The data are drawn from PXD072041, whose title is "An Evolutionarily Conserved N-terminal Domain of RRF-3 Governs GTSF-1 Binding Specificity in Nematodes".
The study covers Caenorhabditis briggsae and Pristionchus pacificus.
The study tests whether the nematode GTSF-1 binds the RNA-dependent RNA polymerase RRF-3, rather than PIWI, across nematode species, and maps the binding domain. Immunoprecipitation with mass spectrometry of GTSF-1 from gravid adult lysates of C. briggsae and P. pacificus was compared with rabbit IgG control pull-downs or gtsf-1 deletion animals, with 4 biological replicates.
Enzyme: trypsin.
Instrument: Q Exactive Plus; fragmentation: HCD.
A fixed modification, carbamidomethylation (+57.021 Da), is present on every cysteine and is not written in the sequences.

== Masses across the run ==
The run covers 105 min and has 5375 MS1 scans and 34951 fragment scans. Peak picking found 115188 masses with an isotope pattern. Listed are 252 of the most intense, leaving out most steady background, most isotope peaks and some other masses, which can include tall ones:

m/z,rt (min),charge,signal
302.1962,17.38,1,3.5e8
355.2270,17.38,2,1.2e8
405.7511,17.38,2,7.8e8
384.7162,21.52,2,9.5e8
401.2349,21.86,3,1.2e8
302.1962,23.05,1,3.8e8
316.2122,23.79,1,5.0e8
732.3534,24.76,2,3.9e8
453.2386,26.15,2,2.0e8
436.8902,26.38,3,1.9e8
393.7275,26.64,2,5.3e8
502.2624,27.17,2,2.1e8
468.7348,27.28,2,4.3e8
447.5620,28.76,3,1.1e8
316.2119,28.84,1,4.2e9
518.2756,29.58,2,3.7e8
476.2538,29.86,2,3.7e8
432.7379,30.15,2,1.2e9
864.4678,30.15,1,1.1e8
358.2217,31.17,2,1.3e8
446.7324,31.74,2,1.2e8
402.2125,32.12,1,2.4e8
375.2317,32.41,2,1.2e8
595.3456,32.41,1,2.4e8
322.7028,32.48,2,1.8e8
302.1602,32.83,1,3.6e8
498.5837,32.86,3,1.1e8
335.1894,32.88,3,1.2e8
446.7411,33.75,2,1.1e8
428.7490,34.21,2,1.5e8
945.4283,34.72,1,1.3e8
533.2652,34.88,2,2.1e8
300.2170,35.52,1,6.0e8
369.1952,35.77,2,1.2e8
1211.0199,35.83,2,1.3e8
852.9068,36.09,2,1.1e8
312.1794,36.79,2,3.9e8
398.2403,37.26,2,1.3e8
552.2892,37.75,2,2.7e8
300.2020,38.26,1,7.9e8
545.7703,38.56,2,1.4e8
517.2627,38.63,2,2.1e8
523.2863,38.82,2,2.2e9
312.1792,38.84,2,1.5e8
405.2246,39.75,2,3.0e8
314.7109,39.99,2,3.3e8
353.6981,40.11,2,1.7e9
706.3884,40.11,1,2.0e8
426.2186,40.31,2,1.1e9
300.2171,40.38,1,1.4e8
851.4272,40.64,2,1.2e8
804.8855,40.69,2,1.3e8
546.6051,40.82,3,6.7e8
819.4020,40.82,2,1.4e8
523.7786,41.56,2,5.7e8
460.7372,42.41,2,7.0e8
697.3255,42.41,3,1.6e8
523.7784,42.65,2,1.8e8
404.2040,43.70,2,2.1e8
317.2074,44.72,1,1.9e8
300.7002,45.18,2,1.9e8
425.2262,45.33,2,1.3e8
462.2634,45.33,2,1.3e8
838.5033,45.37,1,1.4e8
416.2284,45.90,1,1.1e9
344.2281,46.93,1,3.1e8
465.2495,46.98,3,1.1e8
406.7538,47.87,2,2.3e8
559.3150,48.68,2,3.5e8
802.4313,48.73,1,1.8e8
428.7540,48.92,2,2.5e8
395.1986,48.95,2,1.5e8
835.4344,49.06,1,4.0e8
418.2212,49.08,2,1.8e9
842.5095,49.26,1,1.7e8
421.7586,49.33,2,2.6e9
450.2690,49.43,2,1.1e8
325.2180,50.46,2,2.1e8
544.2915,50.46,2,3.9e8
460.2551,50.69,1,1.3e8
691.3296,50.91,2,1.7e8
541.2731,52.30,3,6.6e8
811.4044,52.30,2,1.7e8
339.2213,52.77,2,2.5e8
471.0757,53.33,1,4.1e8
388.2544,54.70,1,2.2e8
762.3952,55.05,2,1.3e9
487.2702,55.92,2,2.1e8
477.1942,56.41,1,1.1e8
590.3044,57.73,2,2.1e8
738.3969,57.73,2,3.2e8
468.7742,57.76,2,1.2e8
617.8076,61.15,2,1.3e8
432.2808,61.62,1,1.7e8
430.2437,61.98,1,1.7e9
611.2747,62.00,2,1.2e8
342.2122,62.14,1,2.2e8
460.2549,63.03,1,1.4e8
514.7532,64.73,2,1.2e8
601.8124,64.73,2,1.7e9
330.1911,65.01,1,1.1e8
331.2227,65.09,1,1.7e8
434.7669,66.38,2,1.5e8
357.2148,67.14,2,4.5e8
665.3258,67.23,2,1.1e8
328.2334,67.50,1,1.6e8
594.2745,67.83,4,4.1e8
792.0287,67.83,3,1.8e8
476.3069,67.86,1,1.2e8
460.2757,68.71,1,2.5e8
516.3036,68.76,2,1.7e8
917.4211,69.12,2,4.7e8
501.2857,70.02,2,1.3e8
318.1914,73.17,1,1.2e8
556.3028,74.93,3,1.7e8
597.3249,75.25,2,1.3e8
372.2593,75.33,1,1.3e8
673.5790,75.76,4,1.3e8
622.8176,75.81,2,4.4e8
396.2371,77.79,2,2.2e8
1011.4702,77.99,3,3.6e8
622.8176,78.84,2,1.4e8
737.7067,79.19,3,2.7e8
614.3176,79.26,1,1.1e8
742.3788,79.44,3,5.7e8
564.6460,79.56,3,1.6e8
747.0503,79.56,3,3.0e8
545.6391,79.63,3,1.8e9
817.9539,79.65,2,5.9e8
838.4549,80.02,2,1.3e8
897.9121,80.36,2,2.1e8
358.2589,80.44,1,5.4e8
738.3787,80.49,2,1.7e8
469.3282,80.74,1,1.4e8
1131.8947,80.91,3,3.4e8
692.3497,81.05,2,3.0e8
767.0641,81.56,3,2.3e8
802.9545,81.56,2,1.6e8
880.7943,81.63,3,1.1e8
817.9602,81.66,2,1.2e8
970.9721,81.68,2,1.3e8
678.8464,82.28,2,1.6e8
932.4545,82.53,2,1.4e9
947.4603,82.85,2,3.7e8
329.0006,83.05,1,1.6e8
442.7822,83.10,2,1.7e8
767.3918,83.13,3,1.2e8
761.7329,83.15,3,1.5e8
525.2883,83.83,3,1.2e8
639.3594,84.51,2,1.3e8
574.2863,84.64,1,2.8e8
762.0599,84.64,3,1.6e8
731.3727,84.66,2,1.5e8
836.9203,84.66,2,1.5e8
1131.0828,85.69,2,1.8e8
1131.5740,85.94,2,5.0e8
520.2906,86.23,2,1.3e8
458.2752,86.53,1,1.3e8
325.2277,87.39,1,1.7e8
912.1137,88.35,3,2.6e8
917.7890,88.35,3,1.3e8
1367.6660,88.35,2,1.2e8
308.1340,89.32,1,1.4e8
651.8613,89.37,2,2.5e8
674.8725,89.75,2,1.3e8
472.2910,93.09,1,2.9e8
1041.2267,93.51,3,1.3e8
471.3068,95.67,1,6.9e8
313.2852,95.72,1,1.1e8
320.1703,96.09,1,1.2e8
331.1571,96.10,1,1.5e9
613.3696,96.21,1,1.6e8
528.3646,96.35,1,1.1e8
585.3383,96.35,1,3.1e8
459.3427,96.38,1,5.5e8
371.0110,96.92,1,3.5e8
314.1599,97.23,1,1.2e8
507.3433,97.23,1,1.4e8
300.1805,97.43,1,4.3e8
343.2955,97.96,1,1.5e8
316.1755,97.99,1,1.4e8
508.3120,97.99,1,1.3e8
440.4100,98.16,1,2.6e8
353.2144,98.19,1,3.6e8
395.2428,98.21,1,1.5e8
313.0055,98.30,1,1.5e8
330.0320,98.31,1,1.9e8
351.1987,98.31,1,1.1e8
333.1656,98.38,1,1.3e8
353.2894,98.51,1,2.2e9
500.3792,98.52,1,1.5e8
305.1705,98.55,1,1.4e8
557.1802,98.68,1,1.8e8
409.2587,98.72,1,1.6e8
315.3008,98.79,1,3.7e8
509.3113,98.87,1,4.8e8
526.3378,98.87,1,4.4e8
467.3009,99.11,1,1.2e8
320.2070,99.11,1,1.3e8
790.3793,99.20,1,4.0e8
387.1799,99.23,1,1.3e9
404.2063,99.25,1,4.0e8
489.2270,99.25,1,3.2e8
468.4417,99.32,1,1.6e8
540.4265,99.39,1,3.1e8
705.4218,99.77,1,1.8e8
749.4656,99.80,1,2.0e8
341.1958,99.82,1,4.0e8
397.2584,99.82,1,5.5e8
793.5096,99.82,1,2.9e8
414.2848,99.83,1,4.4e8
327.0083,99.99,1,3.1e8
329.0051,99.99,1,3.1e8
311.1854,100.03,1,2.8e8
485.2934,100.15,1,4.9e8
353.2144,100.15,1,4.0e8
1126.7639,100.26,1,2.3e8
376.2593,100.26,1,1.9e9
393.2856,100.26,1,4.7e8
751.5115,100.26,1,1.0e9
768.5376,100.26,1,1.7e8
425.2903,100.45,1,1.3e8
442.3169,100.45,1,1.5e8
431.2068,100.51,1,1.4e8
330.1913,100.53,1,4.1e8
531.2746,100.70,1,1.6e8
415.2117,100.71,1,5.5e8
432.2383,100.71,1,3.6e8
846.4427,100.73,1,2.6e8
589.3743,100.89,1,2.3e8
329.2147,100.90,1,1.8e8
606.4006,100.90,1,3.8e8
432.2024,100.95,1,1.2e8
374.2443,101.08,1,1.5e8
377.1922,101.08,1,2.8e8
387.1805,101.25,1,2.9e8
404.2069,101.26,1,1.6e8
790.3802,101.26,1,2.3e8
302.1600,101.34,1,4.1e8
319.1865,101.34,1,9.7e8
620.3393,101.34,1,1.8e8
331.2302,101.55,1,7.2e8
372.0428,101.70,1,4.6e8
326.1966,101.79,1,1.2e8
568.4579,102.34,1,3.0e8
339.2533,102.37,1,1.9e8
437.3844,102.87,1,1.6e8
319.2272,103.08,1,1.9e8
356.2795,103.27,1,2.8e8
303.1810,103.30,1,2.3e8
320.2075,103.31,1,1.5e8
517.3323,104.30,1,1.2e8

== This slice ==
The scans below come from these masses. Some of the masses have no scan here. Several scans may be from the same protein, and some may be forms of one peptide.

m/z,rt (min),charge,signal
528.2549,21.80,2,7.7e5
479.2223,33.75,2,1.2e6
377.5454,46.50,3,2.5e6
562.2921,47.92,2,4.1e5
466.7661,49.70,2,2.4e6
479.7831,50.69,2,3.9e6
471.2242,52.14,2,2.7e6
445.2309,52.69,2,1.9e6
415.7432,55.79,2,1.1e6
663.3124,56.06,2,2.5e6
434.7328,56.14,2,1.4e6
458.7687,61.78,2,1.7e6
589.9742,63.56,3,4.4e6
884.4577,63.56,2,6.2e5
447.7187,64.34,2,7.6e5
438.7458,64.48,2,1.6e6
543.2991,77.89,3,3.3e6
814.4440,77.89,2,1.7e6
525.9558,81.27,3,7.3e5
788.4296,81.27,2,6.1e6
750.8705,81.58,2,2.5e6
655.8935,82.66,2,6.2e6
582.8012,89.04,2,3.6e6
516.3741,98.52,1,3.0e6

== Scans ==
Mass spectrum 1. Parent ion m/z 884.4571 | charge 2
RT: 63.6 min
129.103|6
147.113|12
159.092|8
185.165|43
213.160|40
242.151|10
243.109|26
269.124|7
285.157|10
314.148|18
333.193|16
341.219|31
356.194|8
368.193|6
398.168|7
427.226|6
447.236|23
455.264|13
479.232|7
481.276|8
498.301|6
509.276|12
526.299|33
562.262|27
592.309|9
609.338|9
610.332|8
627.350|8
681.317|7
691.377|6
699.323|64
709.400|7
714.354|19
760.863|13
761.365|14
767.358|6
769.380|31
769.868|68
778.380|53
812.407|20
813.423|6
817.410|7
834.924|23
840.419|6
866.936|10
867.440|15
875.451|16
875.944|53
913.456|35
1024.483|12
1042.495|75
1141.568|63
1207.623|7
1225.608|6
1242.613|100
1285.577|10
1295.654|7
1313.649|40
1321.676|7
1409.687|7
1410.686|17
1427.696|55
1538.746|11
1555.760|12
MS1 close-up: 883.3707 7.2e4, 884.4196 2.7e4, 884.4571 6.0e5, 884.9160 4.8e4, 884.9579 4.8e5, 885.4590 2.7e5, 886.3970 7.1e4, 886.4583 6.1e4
Annotated peaks: y1 +K (147.11), y2 +W (333.19), y3 +N (447.24), y4 +D (562.26), y5 +H (699.32), y6 +I (812.41), y7 +T (913.46), y8 +E (1042.50), y9 +V (1141.57), y10 +T (1242.61), y11 +A (1313.65), y12 +N (1427.70), y12(2+) (714.35), y13 +Q (1555.76), y13(2+) (778.38), y14(2+) +L (834.92), b2 +VL (213.16), b3 +Q (341.22), b4 +N (455.26), b5 +A (526.30), b6 +T (627.35), b12 (1321.68), y1-18 (129.10), y5-18 (681.32), y8-18 (1024.48), y11-18 (1295.65), y12-18 (1409.69), y13-18(2+) (769.38), y13-17(2+) (769.87), b5-17 (509.28), b6-18 (609.34), a2 (185.17), a5 (498.30), p-18(2+) (875.45), p-17(2+) (875.94), internal LQ (242.15), internal QN (243.11), internal QNA (314.15), internal LQN (356.19), W immonium (159.09)
Shortlist:
* VLQNATVETIHDNWK - very high
Protein: Dhs-28 (WBGene00109947, A0A2A6CUM4, Pristionchus pacificus)

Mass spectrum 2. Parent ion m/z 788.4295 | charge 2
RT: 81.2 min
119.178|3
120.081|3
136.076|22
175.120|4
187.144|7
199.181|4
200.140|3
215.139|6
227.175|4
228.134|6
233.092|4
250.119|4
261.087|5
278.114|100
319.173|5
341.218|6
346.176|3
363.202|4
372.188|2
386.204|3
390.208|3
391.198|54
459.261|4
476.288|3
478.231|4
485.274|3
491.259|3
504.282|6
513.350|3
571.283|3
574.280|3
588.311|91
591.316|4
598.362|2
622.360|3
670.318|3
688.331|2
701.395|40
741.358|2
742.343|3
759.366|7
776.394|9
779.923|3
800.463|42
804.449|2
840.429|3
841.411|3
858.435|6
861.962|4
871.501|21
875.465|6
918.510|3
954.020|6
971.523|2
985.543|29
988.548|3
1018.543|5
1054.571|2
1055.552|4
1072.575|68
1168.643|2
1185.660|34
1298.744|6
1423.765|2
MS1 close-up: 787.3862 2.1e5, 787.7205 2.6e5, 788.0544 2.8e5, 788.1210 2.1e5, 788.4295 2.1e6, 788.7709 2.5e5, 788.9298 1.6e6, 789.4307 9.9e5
Annotated peaks: y1 +R (175.12), y3 +GS (319.17), y4 +A (390.21), y5 +T (491.26), y6 +P (588.31), y7 +I (701.40), y8 +V (800.46), y9 +A (871.50), y10 +N (985.54), y11 +S (1072.58), y12 +L (1185.66), y13 +I (1298.74), b2 +YN (278.11), b3 +I (391.20), b4 +L (504.28), b5 +S (591.32), b7 +NA (776.39), b8 +V (875.47), b9 +I (988.55), y6-17 (571.28), y11-18 (1054.57), y11-17 (1055.55), b2-17 (261.09), b6-17 (688.33), b7-17 (759.37), b8-17 (858.44), b9-17 (971.52), b11-18 (1168.64), a2 (250.12), a3 (363.20), a4 (476.29), p-17(2+) (779.92), internal IL-28 (199.18), internal NI-28 (200.14), internal IL (227.18), internal NI (228.13), internal NIL (341.22), internal SNAV (372.19), internal LSNA (386.20), Y immonium (136.08)
Shortlist:
* YNILSNAVIPTAGSR - very high
Protein: Dhs-28 (WBGene00109947, A0A2A6CUM4, Pristionchus pacificus)

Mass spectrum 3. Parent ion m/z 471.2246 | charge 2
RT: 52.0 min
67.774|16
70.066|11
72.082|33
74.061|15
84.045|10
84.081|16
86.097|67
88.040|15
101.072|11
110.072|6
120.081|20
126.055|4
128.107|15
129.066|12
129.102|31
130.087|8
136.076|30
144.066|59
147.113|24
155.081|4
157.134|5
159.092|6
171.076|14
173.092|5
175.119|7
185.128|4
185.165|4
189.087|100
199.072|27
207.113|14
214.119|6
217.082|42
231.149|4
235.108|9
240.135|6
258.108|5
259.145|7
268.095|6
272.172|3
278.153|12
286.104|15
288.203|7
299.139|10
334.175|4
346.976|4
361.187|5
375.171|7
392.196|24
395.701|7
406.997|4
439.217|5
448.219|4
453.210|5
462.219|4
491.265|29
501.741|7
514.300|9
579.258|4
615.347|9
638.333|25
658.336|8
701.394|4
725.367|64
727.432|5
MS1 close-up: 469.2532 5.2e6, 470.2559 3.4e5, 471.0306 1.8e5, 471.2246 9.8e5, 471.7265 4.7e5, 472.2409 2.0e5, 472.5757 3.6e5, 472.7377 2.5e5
Annotated peaks: y1 +K (147.11), y2 +M (278.15), y3 +N (392.20), y4 +V (491.27), y5 +F (638.33), y6 +S (725.37), b2 +DT (217.08), y1-18 (129.10), y1-17 (130.09), y3-17 (375.17), b2-18 (199.07), b3-18 (286.10), a1 (88.04), a2 (189.09), p-18(2+) (462.22), internal SF-28 (207.11), internal VN (214.12), internal SF (235.11), internal SFV (334.18), internal FVN (361.19), internal SFVN (448.22), V immonium (72.08), T immonium (74.06), K-17 immonium (84.08), F immonium (120.08)
Shortlist:
* DTSFVNMK - very high
Protein: Dhs-28 (WBGene00109947, A0A2A6CUM4, Pristionchus pacificus)

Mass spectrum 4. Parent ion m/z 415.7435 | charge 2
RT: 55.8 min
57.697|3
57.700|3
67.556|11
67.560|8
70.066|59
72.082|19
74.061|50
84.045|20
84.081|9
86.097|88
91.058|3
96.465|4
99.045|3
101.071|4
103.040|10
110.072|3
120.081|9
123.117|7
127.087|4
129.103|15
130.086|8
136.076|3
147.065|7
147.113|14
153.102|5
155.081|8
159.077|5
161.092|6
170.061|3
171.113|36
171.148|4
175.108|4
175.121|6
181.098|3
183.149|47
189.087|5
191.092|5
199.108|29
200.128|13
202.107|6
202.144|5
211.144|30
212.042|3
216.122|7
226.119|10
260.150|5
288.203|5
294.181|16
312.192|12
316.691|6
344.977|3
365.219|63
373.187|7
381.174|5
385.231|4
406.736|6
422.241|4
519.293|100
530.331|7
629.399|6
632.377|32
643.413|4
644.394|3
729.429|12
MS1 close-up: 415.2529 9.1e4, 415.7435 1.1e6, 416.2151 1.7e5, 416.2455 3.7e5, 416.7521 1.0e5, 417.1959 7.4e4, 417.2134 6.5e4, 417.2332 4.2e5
Annotated peaks: y1 +K (147.11), y2 +F (294.18), y3 +Q (422.24), y4 +P (519.29), y4(2+) (260.15), y5 +L (632.38), y5(2+) (316.69), y6 +P (729.43), y6(2+) (365.22), b2 +TP (199.11), b3 +L (312.19), y1-18 (129.10), y1-17 (130.09), b2-18 (181.10), a1 (74.06), a2 (171.11), p-18(2+) (406.74), internal PL-28 (183.15), internal PL (211.14), internal PQ (226.12), internal PQF (373.19), P immonium (70.07), Q-17 immonium (84.05), K-17 immonium (84.08), L/I immonium (86.10), Q immonium (101.07), F immonium (120.08)
Shortlist:
* TPLPQFK - very high
Protein: thioredoxin-dependent peroxiredoxin (WBGene00100880, A0A454Y1I6, Pristionchus pacificus)

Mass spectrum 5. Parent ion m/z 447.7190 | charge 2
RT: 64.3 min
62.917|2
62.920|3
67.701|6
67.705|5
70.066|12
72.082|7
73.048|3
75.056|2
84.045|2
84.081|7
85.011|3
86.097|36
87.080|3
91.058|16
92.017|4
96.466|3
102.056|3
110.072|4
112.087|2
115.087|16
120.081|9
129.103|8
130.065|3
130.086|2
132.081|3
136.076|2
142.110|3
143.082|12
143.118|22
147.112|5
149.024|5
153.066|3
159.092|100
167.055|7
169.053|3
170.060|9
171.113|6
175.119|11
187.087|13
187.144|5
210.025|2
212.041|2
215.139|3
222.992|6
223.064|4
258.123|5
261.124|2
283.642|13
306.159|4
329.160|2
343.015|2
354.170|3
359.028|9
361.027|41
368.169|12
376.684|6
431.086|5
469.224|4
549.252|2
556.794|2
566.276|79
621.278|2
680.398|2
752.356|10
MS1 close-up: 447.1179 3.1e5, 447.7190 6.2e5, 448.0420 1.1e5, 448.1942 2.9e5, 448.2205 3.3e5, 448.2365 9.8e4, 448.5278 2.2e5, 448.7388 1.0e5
Annotated peaks: y1 +R (175.12), y2 +M (306.16), y3 +Y (469.22), y4 +P (566.28), y4(2+) (283.64), y5 +W (752.36), y5(2+) (376.68), b2 +AA (143.08), b3 +W (329.16), y4-17 (549.25), y5-17(2+) (368.17), a2 (115.09), internal AW (258.12), internal PY (261.12), P immonium (70.07), R-17 immonium (112.09), Y immonium (136.08), W immonium (159.09)
Shortlist:
* AAWPYMR - high
Protein: Dhs-28 (WBGene00109947, A0A2A6CUM4, Pristionchus pacificus)

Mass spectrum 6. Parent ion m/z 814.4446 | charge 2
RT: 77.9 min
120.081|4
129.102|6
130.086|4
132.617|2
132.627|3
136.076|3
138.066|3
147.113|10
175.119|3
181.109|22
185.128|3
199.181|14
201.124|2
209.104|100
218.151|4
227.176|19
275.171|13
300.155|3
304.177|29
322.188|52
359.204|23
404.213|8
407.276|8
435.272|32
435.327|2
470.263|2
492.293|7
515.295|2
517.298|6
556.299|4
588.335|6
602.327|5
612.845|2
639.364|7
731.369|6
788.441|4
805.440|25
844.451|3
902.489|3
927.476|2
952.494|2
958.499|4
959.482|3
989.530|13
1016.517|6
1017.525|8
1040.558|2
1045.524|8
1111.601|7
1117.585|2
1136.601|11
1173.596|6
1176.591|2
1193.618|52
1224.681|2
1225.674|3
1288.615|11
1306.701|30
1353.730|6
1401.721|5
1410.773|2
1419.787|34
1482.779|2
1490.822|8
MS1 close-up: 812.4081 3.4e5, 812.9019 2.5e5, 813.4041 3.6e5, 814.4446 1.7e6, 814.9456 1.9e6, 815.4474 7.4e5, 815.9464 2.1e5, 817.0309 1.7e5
Annotated peaks: y1 +K (147.11), y2 +A (218.15), y3 +G (275.17), y4 +E (404.21), y5 +L (517.30), y6 +A (588.34), y9 +NSL (902.49), y10 +S (989.53), y11 +F (1136.60), y12 +G (1193.62), y13 +I (1306.70), y14 +L (1419.79), y15 +A (1490.82), b2 +HA (209.10), b3 +L (322.19), b4 +I (435.27), b5 +G (492.29), b6 +F (639.36), b9 +SNS (927.48), b10 +L (1040.56), b11 +A (1111.60), b11(2+) (556.30), b12 +L (1224.68), b12(2+) (612.85), b13 +E (1353.73), y1-18 (129.10), y1-17 (130.09), y2-17 (201.12), y12-17 (1176.59), b3-18 (304.18), a2 (181.11), a4 (407.28), p-18(2+) (805.44), internal AL (185.13), internal LI-28 (199.18), internal LI (227.18), internal LEG (300.16), F immonium (120.08)
Shortlist:
* HALIGFSNSLALEGAK - very high
Protein: Dhs-28 (WBGene00109947, A0A2A6CUM4, Pristionchus pacificus)

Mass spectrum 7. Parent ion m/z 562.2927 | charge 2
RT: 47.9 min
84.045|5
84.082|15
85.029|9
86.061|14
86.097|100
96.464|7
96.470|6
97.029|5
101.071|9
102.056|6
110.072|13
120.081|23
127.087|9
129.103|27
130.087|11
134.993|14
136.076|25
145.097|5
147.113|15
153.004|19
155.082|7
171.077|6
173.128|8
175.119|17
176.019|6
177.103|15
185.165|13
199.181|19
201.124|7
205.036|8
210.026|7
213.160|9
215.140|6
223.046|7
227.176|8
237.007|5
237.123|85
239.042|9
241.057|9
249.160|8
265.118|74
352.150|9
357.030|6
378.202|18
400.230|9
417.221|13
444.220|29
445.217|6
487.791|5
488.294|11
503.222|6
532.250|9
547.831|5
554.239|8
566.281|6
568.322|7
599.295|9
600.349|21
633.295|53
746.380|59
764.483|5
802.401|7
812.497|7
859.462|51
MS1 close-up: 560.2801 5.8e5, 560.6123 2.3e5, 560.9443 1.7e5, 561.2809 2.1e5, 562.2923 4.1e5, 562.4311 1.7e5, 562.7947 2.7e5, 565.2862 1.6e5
Annotated peaks: y1 +R (175.12), y4 +NAG (417.22), y5 +D (532.25), y6 +T (633.30), y7 +I (746.38), y8 +I (859.46), b2 +TY (265.12), b3 +I (378.20), a2 (237.12), internal II-28 (199.18), internal IT (215.14), internal II (227.18), L/I immonium (86.10), Y immonium (136.08)
Shortlist:
* TYIITDNAGR - very high
Protein: Dhs-28 (WBGene00109947, A0A2A6CUM4, Pristionchus pacificus)

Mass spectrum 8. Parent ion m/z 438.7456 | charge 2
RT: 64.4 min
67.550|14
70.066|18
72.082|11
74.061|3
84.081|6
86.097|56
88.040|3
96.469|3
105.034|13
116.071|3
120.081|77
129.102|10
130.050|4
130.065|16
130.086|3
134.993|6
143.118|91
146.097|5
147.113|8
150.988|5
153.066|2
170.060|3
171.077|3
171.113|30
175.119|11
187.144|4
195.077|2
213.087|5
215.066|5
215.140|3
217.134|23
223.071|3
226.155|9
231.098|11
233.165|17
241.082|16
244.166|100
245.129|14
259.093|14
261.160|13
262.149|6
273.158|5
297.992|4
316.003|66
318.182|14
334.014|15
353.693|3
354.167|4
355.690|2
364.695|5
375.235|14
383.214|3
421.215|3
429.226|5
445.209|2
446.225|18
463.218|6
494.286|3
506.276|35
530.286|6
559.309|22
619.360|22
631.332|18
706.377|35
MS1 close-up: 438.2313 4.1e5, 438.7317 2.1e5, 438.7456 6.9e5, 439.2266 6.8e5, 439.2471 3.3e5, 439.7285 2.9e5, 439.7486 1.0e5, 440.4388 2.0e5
Annotated peaks: y1 +K (147.11), y2 +P (244.17), y4 +SD (446.23), y5 +L (559.31), y6 +F (706.38), y6(2+) (353.69), b2 +GL (171.11), b3 +F (318.18), y1-18 (129.10), y1-17 (130.09), y2-18 (226.16), a2 (143.12), internal DP (213.09), internal LF-28 (233.17), internal LF (261.16), internal FLSD (463.22), P immonium (70.07), K-17 immonium (84.08), L/I immonium (86.10), D immonium (88.04), F immonium (120.08)
Shortlist:
* GLFLSDPK - high
Protein: thioredoxin-dependent peroxiredoxin (WBGene00100880, A0A454Y1I6, Pristionchus pacificus)

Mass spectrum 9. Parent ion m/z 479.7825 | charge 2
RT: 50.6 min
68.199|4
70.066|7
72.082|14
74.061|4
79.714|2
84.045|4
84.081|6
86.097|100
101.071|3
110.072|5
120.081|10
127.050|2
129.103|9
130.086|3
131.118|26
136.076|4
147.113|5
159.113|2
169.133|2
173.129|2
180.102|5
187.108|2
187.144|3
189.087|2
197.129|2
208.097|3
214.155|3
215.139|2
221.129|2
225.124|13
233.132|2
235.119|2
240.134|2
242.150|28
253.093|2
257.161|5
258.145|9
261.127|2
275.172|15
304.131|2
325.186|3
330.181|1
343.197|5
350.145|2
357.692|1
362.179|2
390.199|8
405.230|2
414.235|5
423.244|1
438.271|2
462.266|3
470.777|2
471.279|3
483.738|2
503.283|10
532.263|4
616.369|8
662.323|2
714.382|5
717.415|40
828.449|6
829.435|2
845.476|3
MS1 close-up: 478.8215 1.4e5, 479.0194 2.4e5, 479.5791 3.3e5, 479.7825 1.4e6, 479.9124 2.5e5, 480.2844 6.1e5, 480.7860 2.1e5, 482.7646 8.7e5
Annotated peaks: y1 +K (147.11), y2 +Q (275.17), y3 +D (390.20), y4 +L (503.28), y5 +I (616.37), y6 +T (717.42), y7 +Q (845.48), y7(2+) (423.24), b2 +LQ (242.15), b3 +T (343.20), y1-18 (129.10), y1-17 (130.09), y2-18 (257.16), y2-17 (258.15), y7-17 (828.45), y7-18(2+) (414.24), b2-17 (225.12), b3-18 (325.19), b4-18 (438.27), a2 (214.16), p-18(2+) (470.78), internal TI-28 (187.14), internal TI-18 (197.13), internal TI (215.14), T immonium (74.06), Q-17 immonium (84.05), K-17 immonium (84.08), L/I immonium (86.10), Q immonium (101.07)
Shortlist:
* LQTILDQK - very high
Protein: Dhs-28 (WBGene00109947, A0A2A6CUM4, Pristionchus pacificus)

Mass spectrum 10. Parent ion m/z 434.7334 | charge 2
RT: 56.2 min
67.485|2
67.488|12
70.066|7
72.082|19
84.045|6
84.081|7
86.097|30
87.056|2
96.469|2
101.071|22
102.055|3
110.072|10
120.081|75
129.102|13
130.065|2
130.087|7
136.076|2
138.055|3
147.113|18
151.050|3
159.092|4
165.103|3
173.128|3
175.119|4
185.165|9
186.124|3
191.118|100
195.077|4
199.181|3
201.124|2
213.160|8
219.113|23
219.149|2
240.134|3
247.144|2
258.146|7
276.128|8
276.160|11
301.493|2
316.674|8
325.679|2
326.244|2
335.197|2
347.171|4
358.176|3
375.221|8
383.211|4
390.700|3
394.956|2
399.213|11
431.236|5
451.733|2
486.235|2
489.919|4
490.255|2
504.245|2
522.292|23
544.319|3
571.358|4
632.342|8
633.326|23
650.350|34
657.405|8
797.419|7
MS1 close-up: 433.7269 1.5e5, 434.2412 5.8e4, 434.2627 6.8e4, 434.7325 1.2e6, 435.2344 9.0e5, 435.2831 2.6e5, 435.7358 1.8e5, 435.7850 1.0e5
Annotated peaks: y1 +K (147.11), y3 +VE (375.22), y4 +F (522.29), y5 +Q (650.35), y5(2+) (325.68), y6 +F (797.42), y6(2+) (399.21), b2 +AF (219.11), b3 +Q (347.17), y1-18 (129.10), y1-17 (130.09), y2-18 (258.15), y5-18 (632.34), y5-17 (633.33), y5-18(2+) (316.67), y6-17(2+) (390.70), a2 (191.12), internal FV-28 (219.15), internal FV (247.14), internal QFVE (504.25), V immonium (72.08), E-18 immonium (84.05), K-17 immonium (84.08), Q immonium (101.07), E immonium (102.06), F immonium (120.08)
Shortlist:
* AFQFVEK - very high
Protein: thioredoxin-dependent peroxiredoxin (WBGene00100880, A0A454Y1I6, Pristionchus pacificus)

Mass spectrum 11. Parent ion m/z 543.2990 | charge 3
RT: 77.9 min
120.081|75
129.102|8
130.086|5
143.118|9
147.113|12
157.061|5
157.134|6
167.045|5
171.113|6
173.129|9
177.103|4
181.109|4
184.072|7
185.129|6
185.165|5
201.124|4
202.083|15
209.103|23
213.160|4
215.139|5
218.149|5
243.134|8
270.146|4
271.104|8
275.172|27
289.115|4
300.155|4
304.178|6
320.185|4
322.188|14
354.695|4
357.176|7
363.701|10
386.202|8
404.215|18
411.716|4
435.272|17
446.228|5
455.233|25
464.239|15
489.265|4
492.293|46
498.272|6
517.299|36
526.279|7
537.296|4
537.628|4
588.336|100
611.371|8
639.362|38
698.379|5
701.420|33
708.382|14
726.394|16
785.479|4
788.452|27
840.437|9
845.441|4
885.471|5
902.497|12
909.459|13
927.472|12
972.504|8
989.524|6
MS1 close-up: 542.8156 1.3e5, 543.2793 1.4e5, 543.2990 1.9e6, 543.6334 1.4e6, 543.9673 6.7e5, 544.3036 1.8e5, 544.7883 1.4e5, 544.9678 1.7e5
Same neutral mass as scan 6, at another charge and at about the same time. Shared peaks include that scan's y1, y2, y3, y4, y5, y6, y9 and y10.
Annotated peaks: y1 +K (147.11), y2 +A (218.15), y3 +G (275.17), y4 +E (404.22), y5 +L (517.30), y6 +A (588.34), y7 +L (701.42), y8 +S (788.45), y9 +N (902.50), y10 +S (989.52), b2 +HA (209.10), b3 +L (322.19), b4 +I (435.27), b5 +G (492.29), b6 +F (639.36), b6(2+) (320.19), b7 +S (726.39), b7(2+) (363.70), b8 +N (840.44), b9 +S (927.47), b9(2+) (464.24), y1-18 (129.10), y1-17 (130.09), y2-17 (201.12), y4-18 (386.20), y9-17 (885.47), y10-17 (972.50), b3-18 (304.18), b7-18 (708.38), b7-18(2+) (354.70), b8-18(2+) (411.72), b9-18 (909.46), b9-18(2+) (455.23), a2 (181.11), a6 (611.37), p-18(3+) (537.30), p-17(3+) (537.63), internal IG-28 (143.12), internal AL-28 (157.13), internal IG (171.11), internal SN-18 (184.07), internal AL (185.13), internal SN (202.08), internal LE-28 (215.14), internal LE (243.13), internal SNS-18 (271.10), internal SNS (289.12), internal LEG (300.16), F immonium (120.08)
Shortlist:
* HALIGFSNSLALEGAK - very high
Protein: Dhs-28 (WBGene00109947, A0A2A6CUM4, Pristionchus pacificus)

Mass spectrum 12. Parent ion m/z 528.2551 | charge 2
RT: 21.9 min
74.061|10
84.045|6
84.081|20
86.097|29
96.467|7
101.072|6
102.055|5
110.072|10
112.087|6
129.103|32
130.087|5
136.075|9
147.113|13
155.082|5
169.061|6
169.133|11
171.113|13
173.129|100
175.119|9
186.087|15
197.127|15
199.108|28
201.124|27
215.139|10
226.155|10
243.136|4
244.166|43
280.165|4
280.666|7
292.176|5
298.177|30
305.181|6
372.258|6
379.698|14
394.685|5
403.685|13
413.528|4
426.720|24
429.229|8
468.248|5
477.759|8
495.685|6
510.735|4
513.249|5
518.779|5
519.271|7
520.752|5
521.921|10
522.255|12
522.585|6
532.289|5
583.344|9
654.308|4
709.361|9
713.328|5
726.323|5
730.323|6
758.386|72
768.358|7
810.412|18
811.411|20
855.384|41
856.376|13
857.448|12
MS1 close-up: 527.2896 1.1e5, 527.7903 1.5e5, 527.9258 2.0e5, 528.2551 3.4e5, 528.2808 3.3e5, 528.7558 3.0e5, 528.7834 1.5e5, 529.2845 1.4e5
Annotated peaks: y1 +K (147.11), y3 +TG (305.18), y4 +Y (468.25), y6 +AD (654.31), y7 +N (768.36), y8 +S (855.38), b2 +TV (201.12), y1-18 (129.10), y1-17 (130.09), a1 (74.06), a2 (173.13), K-17 immonium (84.08), Y immonium (136.08)
Shortlist:
* TVSNADYTGK - very high
Protein: thioredoxin-dependent peroxiredoxin (WBGene00100880, A0A454Y1I6, Pristionchus pacificus)
Probable second peptide in the scan: TPVPECPKK [z=2] - b2 (199.11), b3 (298.18), y3 (372.26), y4 (532.29), y6 (758.39)

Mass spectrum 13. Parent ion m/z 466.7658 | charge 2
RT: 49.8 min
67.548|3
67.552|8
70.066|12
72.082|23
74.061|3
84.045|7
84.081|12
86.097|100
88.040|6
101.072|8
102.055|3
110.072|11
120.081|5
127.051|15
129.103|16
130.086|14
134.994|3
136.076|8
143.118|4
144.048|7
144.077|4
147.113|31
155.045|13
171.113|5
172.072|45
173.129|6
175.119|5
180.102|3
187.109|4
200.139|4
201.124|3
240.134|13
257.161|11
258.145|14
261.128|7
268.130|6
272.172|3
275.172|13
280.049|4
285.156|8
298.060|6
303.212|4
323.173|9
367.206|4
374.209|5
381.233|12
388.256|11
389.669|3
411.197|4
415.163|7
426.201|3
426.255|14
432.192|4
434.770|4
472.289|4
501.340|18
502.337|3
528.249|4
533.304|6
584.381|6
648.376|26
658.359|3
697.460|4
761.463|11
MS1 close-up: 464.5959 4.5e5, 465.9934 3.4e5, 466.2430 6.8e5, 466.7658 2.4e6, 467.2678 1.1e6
Annotated peaks: y1 +K (147.11), y2 +Q (275.17), y3 +L (388.26), y4 +L (501.34), y5 +M[Oxidation] (648.38), y6 +I (761.46), y6(2+) (381.23), b2 +GN (172.07), b3 +I (285.16), b4 +M[Oxidation] (432.19), b6 +LL (658.36), y1-18 (129.10), y1-17 (130.09), y2-17 (258.15), y5-64 (584.38), y6-64 (697.46), b2-17 (155.05), b3-17 (268.13), b4-17 (415.16), b5-17 (528.25), a2 (144.08), a3 (257.16), p-64(2+) (434.77), internal IM[Oxidation] (261.13), internal IM[Oxidation]L (374.21), Q-17 immonium (84.05), K-17 immonium (84.08), L/I immonium (86.10), Q immonium (101.07)
Shortlist:
* GNIM[Oxidation]LLQK - very high
Protein: Dhs-28 (WBGene00109947, A0A2A6CUM4, Pristionchus pacificus)

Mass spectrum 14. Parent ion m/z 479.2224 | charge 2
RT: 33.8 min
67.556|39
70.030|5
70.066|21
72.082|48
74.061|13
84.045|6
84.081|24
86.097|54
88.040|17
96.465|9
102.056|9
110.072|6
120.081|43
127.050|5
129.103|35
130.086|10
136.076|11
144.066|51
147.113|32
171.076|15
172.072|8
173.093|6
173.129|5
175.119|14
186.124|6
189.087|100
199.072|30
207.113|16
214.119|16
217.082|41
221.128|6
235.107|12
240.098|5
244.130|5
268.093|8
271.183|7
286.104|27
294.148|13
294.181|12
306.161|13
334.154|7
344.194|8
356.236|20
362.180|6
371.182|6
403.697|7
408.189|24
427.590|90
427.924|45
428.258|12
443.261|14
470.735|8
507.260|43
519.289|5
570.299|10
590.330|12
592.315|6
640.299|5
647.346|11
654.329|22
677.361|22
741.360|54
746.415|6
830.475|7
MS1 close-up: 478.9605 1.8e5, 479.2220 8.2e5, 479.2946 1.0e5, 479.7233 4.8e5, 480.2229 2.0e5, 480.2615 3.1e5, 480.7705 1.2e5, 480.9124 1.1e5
Against scan 3, the neutral mass is about 16.00 Da heavier. The peaks in common include scan 3's b2 and y1. Shifted by that mass: scan 3's y2 to 294.15, y3 to 408.19, y4 to 507.26, y5 to 654.33, y6 to 741.36.
Annotated peaks: y1 +K (147.11), y2 +M[Oxidation] (294.15), y3 +N (408.19), y4 +V (507.26), y5 +F (654.33), y6 +S (741.36), y6(2+) (371.18), b2 +DT (217.08), y1-18 (129.10), y1-17 (130.09), y3-64 (344.19), y4-64 (443.26), y5-64 (590.33), y6-64 (677.36), y6-18(2+) (362.18), b2-18 (199.07), b3-18 (286.10), a1 (88.04), a2 (189.09), internal VN-28 (186.12), internal SF-28 (207.11), internal VN (214.12), internal SF (235.11), V immonium (72.08), T immonium (74.06), K-17 immonium (84.08), F immonium (120.08)
Shortlist:
* DTSFVNM[Oxidation]K - very high
Protein: Dhs-28 (WBGene00109947, A0A2A6CUM4, Pristionchus pacificus)

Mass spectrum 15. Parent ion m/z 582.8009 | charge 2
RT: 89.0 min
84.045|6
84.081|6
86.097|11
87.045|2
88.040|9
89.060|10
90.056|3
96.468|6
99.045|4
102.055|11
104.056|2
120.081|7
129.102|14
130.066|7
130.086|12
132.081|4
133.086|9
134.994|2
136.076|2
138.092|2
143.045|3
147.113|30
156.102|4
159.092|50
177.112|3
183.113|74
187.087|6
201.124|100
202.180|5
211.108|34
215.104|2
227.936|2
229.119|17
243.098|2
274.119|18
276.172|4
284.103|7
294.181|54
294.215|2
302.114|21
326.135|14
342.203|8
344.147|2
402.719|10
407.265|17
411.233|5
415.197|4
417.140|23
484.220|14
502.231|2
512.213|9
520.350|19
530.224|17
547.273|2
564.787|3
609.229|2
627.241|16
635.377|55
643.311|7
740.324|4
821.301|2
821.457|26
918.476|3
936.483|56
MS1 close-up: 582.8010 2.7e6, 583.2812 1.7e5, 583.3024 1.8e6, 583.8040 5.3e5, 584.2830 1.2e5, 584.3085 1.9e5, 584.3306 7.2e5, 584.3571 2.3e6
Annotated peaks: y1 +K (147.11), y2 +F (294.18), y3 +I (407.27), y4 +L (520.35), y5 +D (635.38), y6 +W (821.46), y6(2+) (411.23), y7 +D (936.48), b2 +EV (229.12), b3 +D (344.15), b4 +W (530.22), y1-18 (129.10), y1-17 (130.09), y2-18 (276.17), y6-17(2+) (402.72), y7-18 (918.48), b2-18 (211.11), b3-18 (326.14), b4-18 (512.21), b5-18 (627.24), b6-18 (740.32), a1 (102.06), a2 (201.12), a4 (502.23), internal VD (215.10), internal DW-28 (274.12), internal DW (302.11), internal DLI (342.20), internal WDL (415.20), internal DWD (417.14), E-18 immonium (84.05), K-17 immonium (84.08), L/I immonium (86.10), D immonium (88.04), F immonium (120.08), W immonium (159.09)
Shortlist:
* EVDWDLIFK - very high
Protein: Dhs-28 (WBGene00109947, A0A2A6CUM4, Pristionchus pacificus)

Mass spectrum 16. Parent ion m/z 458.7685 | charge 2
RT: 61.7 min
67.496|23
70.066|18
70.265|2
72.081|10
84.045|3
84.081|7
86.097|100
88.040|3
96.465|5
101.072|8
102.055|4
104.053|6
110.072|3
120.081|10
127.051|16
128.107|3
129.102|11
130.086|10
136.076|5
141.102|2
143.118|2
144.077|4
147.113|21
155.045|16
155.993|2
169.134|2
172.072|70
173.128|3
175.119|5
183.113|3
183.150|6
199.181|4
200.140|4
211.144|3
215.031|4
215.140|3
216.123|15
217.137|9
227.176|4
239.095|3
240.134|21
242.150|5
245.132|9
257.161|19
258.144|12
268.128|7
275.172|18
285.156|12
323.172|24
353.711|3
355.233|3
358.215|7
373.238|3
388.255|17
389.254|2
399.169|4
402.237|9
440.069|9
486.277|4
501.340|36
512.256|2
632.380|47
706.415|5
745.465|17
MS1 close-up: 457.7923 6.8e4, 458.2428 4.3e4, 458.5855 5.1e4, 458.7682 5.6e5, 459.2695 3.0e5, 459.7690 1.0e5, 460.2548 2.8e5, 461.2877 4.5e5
Compared with scan 13, the neutral mass is about 15.99 Da lighter. Shared peaks include that scan's b2, b3, y1, y2, y3 and y4. Moved by the same mass, divided by the ion's charge: scan 13's y5 to 632.38, y6 to 745.47, y6(2+) to 373.24.
Annotated peaks: y1 +K (147.11), y2 +Q (275.17), y3 +L (388.26), y4 +L (501.34), y5 +M (632.38), y6 +I (745.47), y6(2+) (373.24), b2 +GN (172.07), b3 +I (285.16), y1-18 (129.10), y1-17 (130.09), y2-17 (258.14), b2-17 (155.05), b3-17 (268.13), b4-17 (399.17), b5-17 (512.26), a2 (144.08), a3 (257.16), internal LL-28 (199.18), internal IM-28 (217.14), internal LL (227.18), internal LQ (242.15), internal IM (245.13), internal LLQ (355.23), internal IML (358.22), internal MLLQ (486.28), Q-17 immonium (84.05), K-17 immonium (84.08), L/I immonium (86.10), Q immonium (101.07), M immonium (104.05)
Shortlist:
* GNIMLLQK - very high
Protein: Dhs-28 (WBGene00109947, A0A2A6CUM4, Pristionchus pacificus)

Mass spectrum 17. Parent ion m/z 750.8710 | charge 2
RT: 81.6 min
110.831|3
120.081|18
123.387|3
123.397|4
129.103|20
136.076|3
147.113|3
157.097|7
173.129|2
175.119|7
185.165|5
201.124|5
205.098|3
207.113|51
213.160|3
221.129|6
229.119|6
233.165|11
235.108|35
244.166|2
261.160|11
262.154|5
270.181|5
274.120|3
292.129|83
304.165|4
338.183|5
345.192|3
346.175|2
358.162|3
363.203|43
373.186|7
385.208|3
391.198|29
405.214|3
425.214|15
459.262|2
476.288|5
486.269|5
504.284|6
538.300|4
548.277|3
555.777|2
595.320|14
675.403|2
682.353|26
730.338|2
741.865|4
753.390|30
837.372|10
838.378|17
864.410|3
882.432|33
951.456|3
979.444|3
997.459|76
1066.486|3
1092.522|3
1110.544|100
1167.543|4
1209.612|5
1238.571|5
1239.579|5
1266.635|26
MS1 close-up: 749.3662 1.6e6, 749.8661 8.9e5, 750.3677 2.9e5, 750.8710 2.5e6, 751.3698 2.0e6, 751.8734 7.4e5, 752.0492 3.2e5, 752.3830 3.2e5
Annotated peaks: y1 +R (175.12), y2 +Y (338.18), y3 +S (425.21), y4 +L (538.30), y5 +G (595.32), y6 +S (682.35), y7 +A (753.39), y8 +E (882.43), y9 +D (997.46), y10 +L (1110.54), y10(2+) (555.78), y11 +V (1209.61), y12 +G (1266.64), b2 +SF (235.11), b3 +G (292.13), b4 +V (391.20), b5 +L (504.28), y9-18 (979.44), b3-18 (274.12), b4-18 (373.19), b5-18 (486.27), b7-18 (730.34), a2 (207.11), a4 (363.20), a5 (476.29), p-18(2+) (741.87), internal GV-28 (129.10), internal GV (157.10), internal LS-28 (173.13), internal VL-28 (185.17), internal LS (201.12), internal FG (205.10), internal VL (213.16), internal LD (229.12), internal GVL (270.18), internal FGV (304.17), internal LDE (358.16), internal GVLD (385.21), F immonium (120.08), Y immonium (136.08)
Shortlist:
* SFGVLDEASGLSYR - very high
Protein: thioredoxin-dependent peroxiredoxin (WBGene00100880, A0A454Y1I6, Pristionchus pacificus)

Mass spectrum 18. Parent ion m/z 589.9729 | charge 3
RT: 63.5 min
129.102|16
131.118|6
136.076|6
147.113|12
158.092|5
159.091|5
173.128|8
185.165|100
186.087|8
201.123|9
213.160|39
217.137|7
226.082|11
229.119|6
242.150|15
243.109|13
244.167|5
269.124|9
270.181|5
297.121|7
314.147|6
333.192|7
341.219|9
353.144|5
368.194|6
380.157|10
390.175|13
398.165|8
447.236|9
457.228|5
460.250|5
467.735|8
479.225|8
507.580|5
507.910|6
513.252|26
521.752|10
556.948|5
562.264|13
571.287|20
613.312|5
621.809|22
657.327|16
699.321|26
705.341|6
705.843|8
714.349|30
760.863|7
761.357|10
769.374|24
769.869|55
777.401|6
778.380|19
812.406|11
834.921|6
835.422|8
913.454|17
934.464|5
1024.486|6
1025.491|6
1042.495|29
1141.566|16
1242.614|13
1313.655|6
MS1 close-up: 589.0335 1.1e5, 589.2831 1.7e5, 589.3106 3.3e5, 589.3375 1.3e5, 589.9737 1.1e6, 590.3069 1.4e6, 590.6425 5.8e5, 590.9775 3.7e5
Same neutral mass as scan 1, at another charge and at about the same time. Recurring here: that scan's y7, y8, y9, y10, y11, y12(2+), y13(2+) and y14(2+).
Annotated peaks: y1 +K (147.11), y2 +W (333.19), y3 +N (447.24), y4 +D (562.26), y5 +H (699.32), y6 +I (812.41), y7 +T (913.45), y7(2+) (457.23), y8 +E (1042.50), y8(2+) (521.75), y9 +V (1141.57), y9(2+) (571.29), y10 +T (1242.61), y10(2+) (621.81), y11 +A (1313.66), y11(2+) (657.33), y12(2+) +N (714.35), y13(2+) +Q (778.38), y14(2+) +L (834.92), y14(3+) (556.95), b2 +VL (213.16), b3 +Q (341.22), y1-18 (129.10), y8-18 (1024.49), y12-18(2+) (705.34), y12-17(2+) (705.84), y13-18(2+) (769.37), y13-17(2+) (769.87), a2 (185.17), internal NA-28 (158.09), internal TV-28 (173.13), internal NA (186.09), internal TV (201.12), internal VE (229.12), internal LQ (242.15), internal QN (243.11), internal QNA (314.15), W immonium (159.09), y14(2+) isotope (835.42), y8-18 isotope (1025.49)
Shortlist:
* VLQNATVETIHDNWK - very high
Protein: Dhs-28 (WBGene00109947, A0A2A6CUM4, Pristionchus pacificus)

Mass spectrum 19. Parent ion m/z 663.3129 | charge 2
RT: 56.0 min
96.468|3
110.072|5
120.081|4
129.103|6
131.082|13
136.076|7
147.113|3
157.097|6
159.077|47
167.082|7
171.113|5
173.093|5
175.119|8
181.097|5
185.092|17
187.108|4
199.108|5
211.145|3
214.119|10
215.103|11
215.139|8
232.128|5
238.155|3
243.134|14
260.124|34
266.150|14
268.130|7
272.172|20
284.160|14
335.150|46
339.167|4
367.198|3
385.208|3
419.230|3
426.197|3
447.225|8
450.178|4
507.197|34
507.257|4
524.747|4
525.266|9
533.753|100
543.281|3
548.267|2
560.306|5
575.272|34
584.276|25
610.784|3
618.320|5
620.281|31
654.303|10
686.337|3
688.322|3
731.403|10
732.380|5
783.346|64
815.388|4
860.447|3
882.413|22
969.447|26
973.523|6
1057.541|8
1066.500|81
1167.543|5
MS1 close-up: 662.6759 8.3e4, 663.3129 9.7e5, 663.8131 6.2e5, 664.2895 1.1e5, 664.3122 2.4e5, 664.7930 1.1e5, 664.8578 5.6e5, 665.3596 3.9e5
Annotated peaks: y1 +R (175.12), y2 +C (335.15), y3 +D (450.18), y4 +G (507.20), y5 +L (620.28), y6 +Y (783.35), y7 +V (882.41), y8 +S (969.45), y9 +P (1066.50), y9(2+) (533.75), y10 +T (1167.54), y10(2+) (584.28), b2 +SA (159.08), b3 +T (260.12), b6 +PSV (543.28), y9-18(2+) (524.75), y10-18(2+) (575.27), b4-18 (339.17), b5-18 (426.20), b6-18 (525.27), a2 (131.08), a3 (232.13), p-18(2+) (654.30), internal PS-28 (157.10), internal PS-18 (167.08), internal LG (171.11), internal AT (173.09), internal TP-18 (181.10), internal PS (185.09), internal SV (187.11), internal TP (199.11), internal PSV-18 (266.15), internal PSV (284.16), internal TPSV (385.21), internal PSVY (447.23), internal PSVYL (560.31), Y immonium (136.08)
Shortlist:
* SATPSVYLGDCR - very high
Protein: Dhs-28 (WBGene00109947, A0A2A6CUM4, Pristionchus pacificus)

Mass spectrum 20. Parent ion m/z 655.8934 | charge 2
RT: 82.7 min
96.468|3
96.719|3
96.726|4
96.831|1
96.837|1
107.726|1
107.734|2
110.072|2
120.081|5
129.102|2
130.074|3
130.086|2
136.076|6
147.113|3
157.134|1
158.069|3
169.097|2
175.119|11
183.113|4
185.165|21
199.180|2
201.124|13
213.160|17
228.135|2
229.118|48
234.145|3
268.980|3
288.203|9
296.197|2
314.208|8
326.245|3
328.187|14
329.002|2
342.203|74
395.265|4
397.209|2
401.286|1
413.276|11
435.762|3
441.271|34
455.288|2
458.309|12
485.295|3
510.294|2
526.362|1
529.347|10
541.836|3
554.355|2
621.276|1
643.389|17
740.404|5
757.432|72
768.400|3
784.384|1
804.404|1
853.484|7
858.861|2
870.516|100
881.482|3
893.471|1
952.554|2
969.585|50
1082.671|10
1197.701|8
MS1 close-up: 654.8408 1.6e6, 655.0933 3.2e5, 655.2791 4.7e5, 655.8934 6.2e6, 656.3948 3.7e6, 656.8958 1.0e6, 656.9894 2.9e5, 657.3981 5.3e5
Annotated peaks: y1 +R (175.12), y2 +L (288.20), y3 +I (401.29), y4 +G (458.31), y5 +A (529.35), y6 +N (643.39), y7 +N (757.43), y8 +I (870.52), y8(2+) (435.76), y9 +V (969.59), y9(2+) (485.30), y10 +I (1082.67), y10(2+) (541.84), y11 +D (1197.70), b2 +ID (229.12), b3 +I (342.20), b4 +V (441.27), b5 +I (554.36), b8 +NNA (853.48), y7-17 (740.40), y9-17 (952.55), b9-17 (893.47), a2 (201.12), a3 (314.21), a4 (413.28), a5 (526.36), internal IV-28 (185.17), internal IV (213.16), internal IN (228.14), internal IVI (326.25), internal DIV (328.19)
Shortlist:
* IDIVINNAGILR - high
* LDIVINNAGILR - very low
The sequence fits with Ile and with Leu.
Protein: Dhs-28 (WBGene00109947, A0A2A6CUM4, Pristionchus pacificus)

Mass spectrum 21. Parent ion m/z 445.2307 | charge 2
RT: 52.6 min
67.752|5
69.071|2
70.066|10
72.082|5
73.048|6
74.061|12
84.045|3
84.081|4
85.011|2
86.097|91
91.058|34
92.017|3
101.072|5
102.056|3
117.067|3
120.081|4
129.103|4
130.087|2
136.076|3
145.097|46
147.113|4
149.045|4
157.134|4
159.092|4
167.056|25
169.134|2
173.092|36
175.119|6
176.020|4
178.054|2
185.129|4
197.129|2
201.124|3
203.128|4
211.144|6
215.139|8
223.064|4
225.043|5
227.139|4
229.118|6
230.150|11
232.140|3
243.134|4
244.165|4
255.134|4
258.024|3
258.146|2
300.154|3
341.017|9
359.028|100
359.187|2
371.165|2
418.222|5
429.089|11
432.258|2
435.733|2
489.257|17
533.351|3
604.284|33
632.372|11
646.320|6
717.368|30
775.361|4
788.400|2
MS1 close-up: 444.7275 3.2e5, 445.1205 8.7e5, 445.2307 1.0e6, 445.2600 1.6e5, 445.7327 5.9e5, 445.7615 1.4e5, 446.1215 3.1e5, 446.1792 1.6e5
Annotated peaks: y1 +R (175.12), y2 +G (232.14), y3 +W (418.22), y4 +A (489.26), y5 +D (604.28), y6 +I (717.37), y6(2+) (359.19), y7 +A (788.40), b2 +TA (173.09), a1 (74.06), a2 (145.10), internal AI-28 (157.13), internal AI (185.13), internal ID-28 (201.12), internal ID (229.12), internal AID (300.15), L/I immonium (86.10), W immonium (159.09)
Shortlist:
* TAIDAWGR - very high
Protein: Dhs-28 (WBGene00109947, A0A2A6CUM4, Pristionchus pacificus)

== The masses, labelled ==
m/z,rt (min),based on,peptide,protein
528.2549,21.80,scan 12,TVSNADYTGK,thioredoxin-dependent peroxiredoxin (A0A454Y1I6)
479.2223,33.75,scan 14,DTSFVNM[Oxidation]K,Dhs-28 (A0A2A6CUM4)
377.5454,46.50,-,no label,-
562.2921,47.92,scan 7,TYIITDNAGR,Dhs-28 (A0A2A6CUM4)
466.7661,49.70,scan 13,GNIM[Oxidation]LLQK,Dhs-28 (A0A2A6CUM4)
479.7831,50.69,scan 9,LQTILDQK,Dhs-28 (A0A2A6CUM4)
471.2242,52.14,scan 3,DTSFVNMK,Dhs-28 (A0A2A6CUM4)
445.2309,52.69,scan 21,TAIDAWGR,Dhs-28 (A0A2A6CUM4)
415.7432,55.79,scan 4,TPLPQFK,thioredoxin-dependent peroxiredoxin (A0A454Y1I6)
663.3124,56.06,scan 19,SATPSVYLGDCR,Dhs-28 (A0A2A6CUM4)
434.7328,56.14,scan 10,AFQFVEK,thioredoxin-dependent peroxiredoxin (A0A454Y1I6)
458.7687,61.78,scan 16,GNIMLLQK,Dhs-28 (A0A2A6CUM4)
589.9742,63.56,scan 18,VLQNATVETIHDNWK,Dhs-28 (A0A2A6CUM4)
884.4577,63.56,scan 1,VLQNATVETIHDNWK,Dhs-28 (A0A2A6CUM4)
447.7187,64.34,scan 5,AAWPYMR,Dhs-28 (A0A2A6CUM4)
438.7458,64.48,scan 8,GLFLSDPK,thioredoxin-dependent peroxiredoxin (A0A454Y1I6)
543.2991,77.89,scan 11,HALIGFSNSLALEGAK,Dhs-28 (A0A2A6CUM4)
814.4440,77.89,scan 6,HALIGFSNSLALEGAK,Dhs-28 (A0A2A6CUM4)
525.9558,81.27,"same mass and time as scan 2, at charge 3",YNILSNAVIPTAGSR,Dhs-28 (A0A2A6CUM4)
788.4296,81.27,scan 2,YNILSNAVIPTAGSR,Dhs-28 (A0A2A6CUM4)
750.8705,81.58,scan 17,SFGVLDEASGLSYR,thioredoxin-dependent peroxiredoxin (A0A454Y1I6)
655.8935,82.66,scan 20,IDIVINNAGILR,Dhs-28 (A0A2A6CUM4)
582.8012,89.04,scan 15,EVDWDLIFK,Dhs-28 (A0A2A6CUM4)
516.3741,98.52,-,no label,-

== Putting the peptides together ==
- Scans 1, 2, 3, 5, 6, 7, 9, 11, 13, 14, 15, 16, 18, 19, 20 and 21: 12 peptides of Dhs-28 (WBGene00109947, A0A2A6CUM4, Pristionchus pacificus). These scans cover residues 83-119, 131-137, 167-197, 250-264, 345-354, 365-376 and 414-429 of its 434 residues.
- Scans 4, 8, 10, 12 and 17: 5 peptides of thioredoxin-dependent peroxiredoxin (WBGene00100880, A0A454Y1I6, Pristionchus pacificus). These scans cover residues 32-38, 49-58, 136-157 and 183-189 of its 221 residues.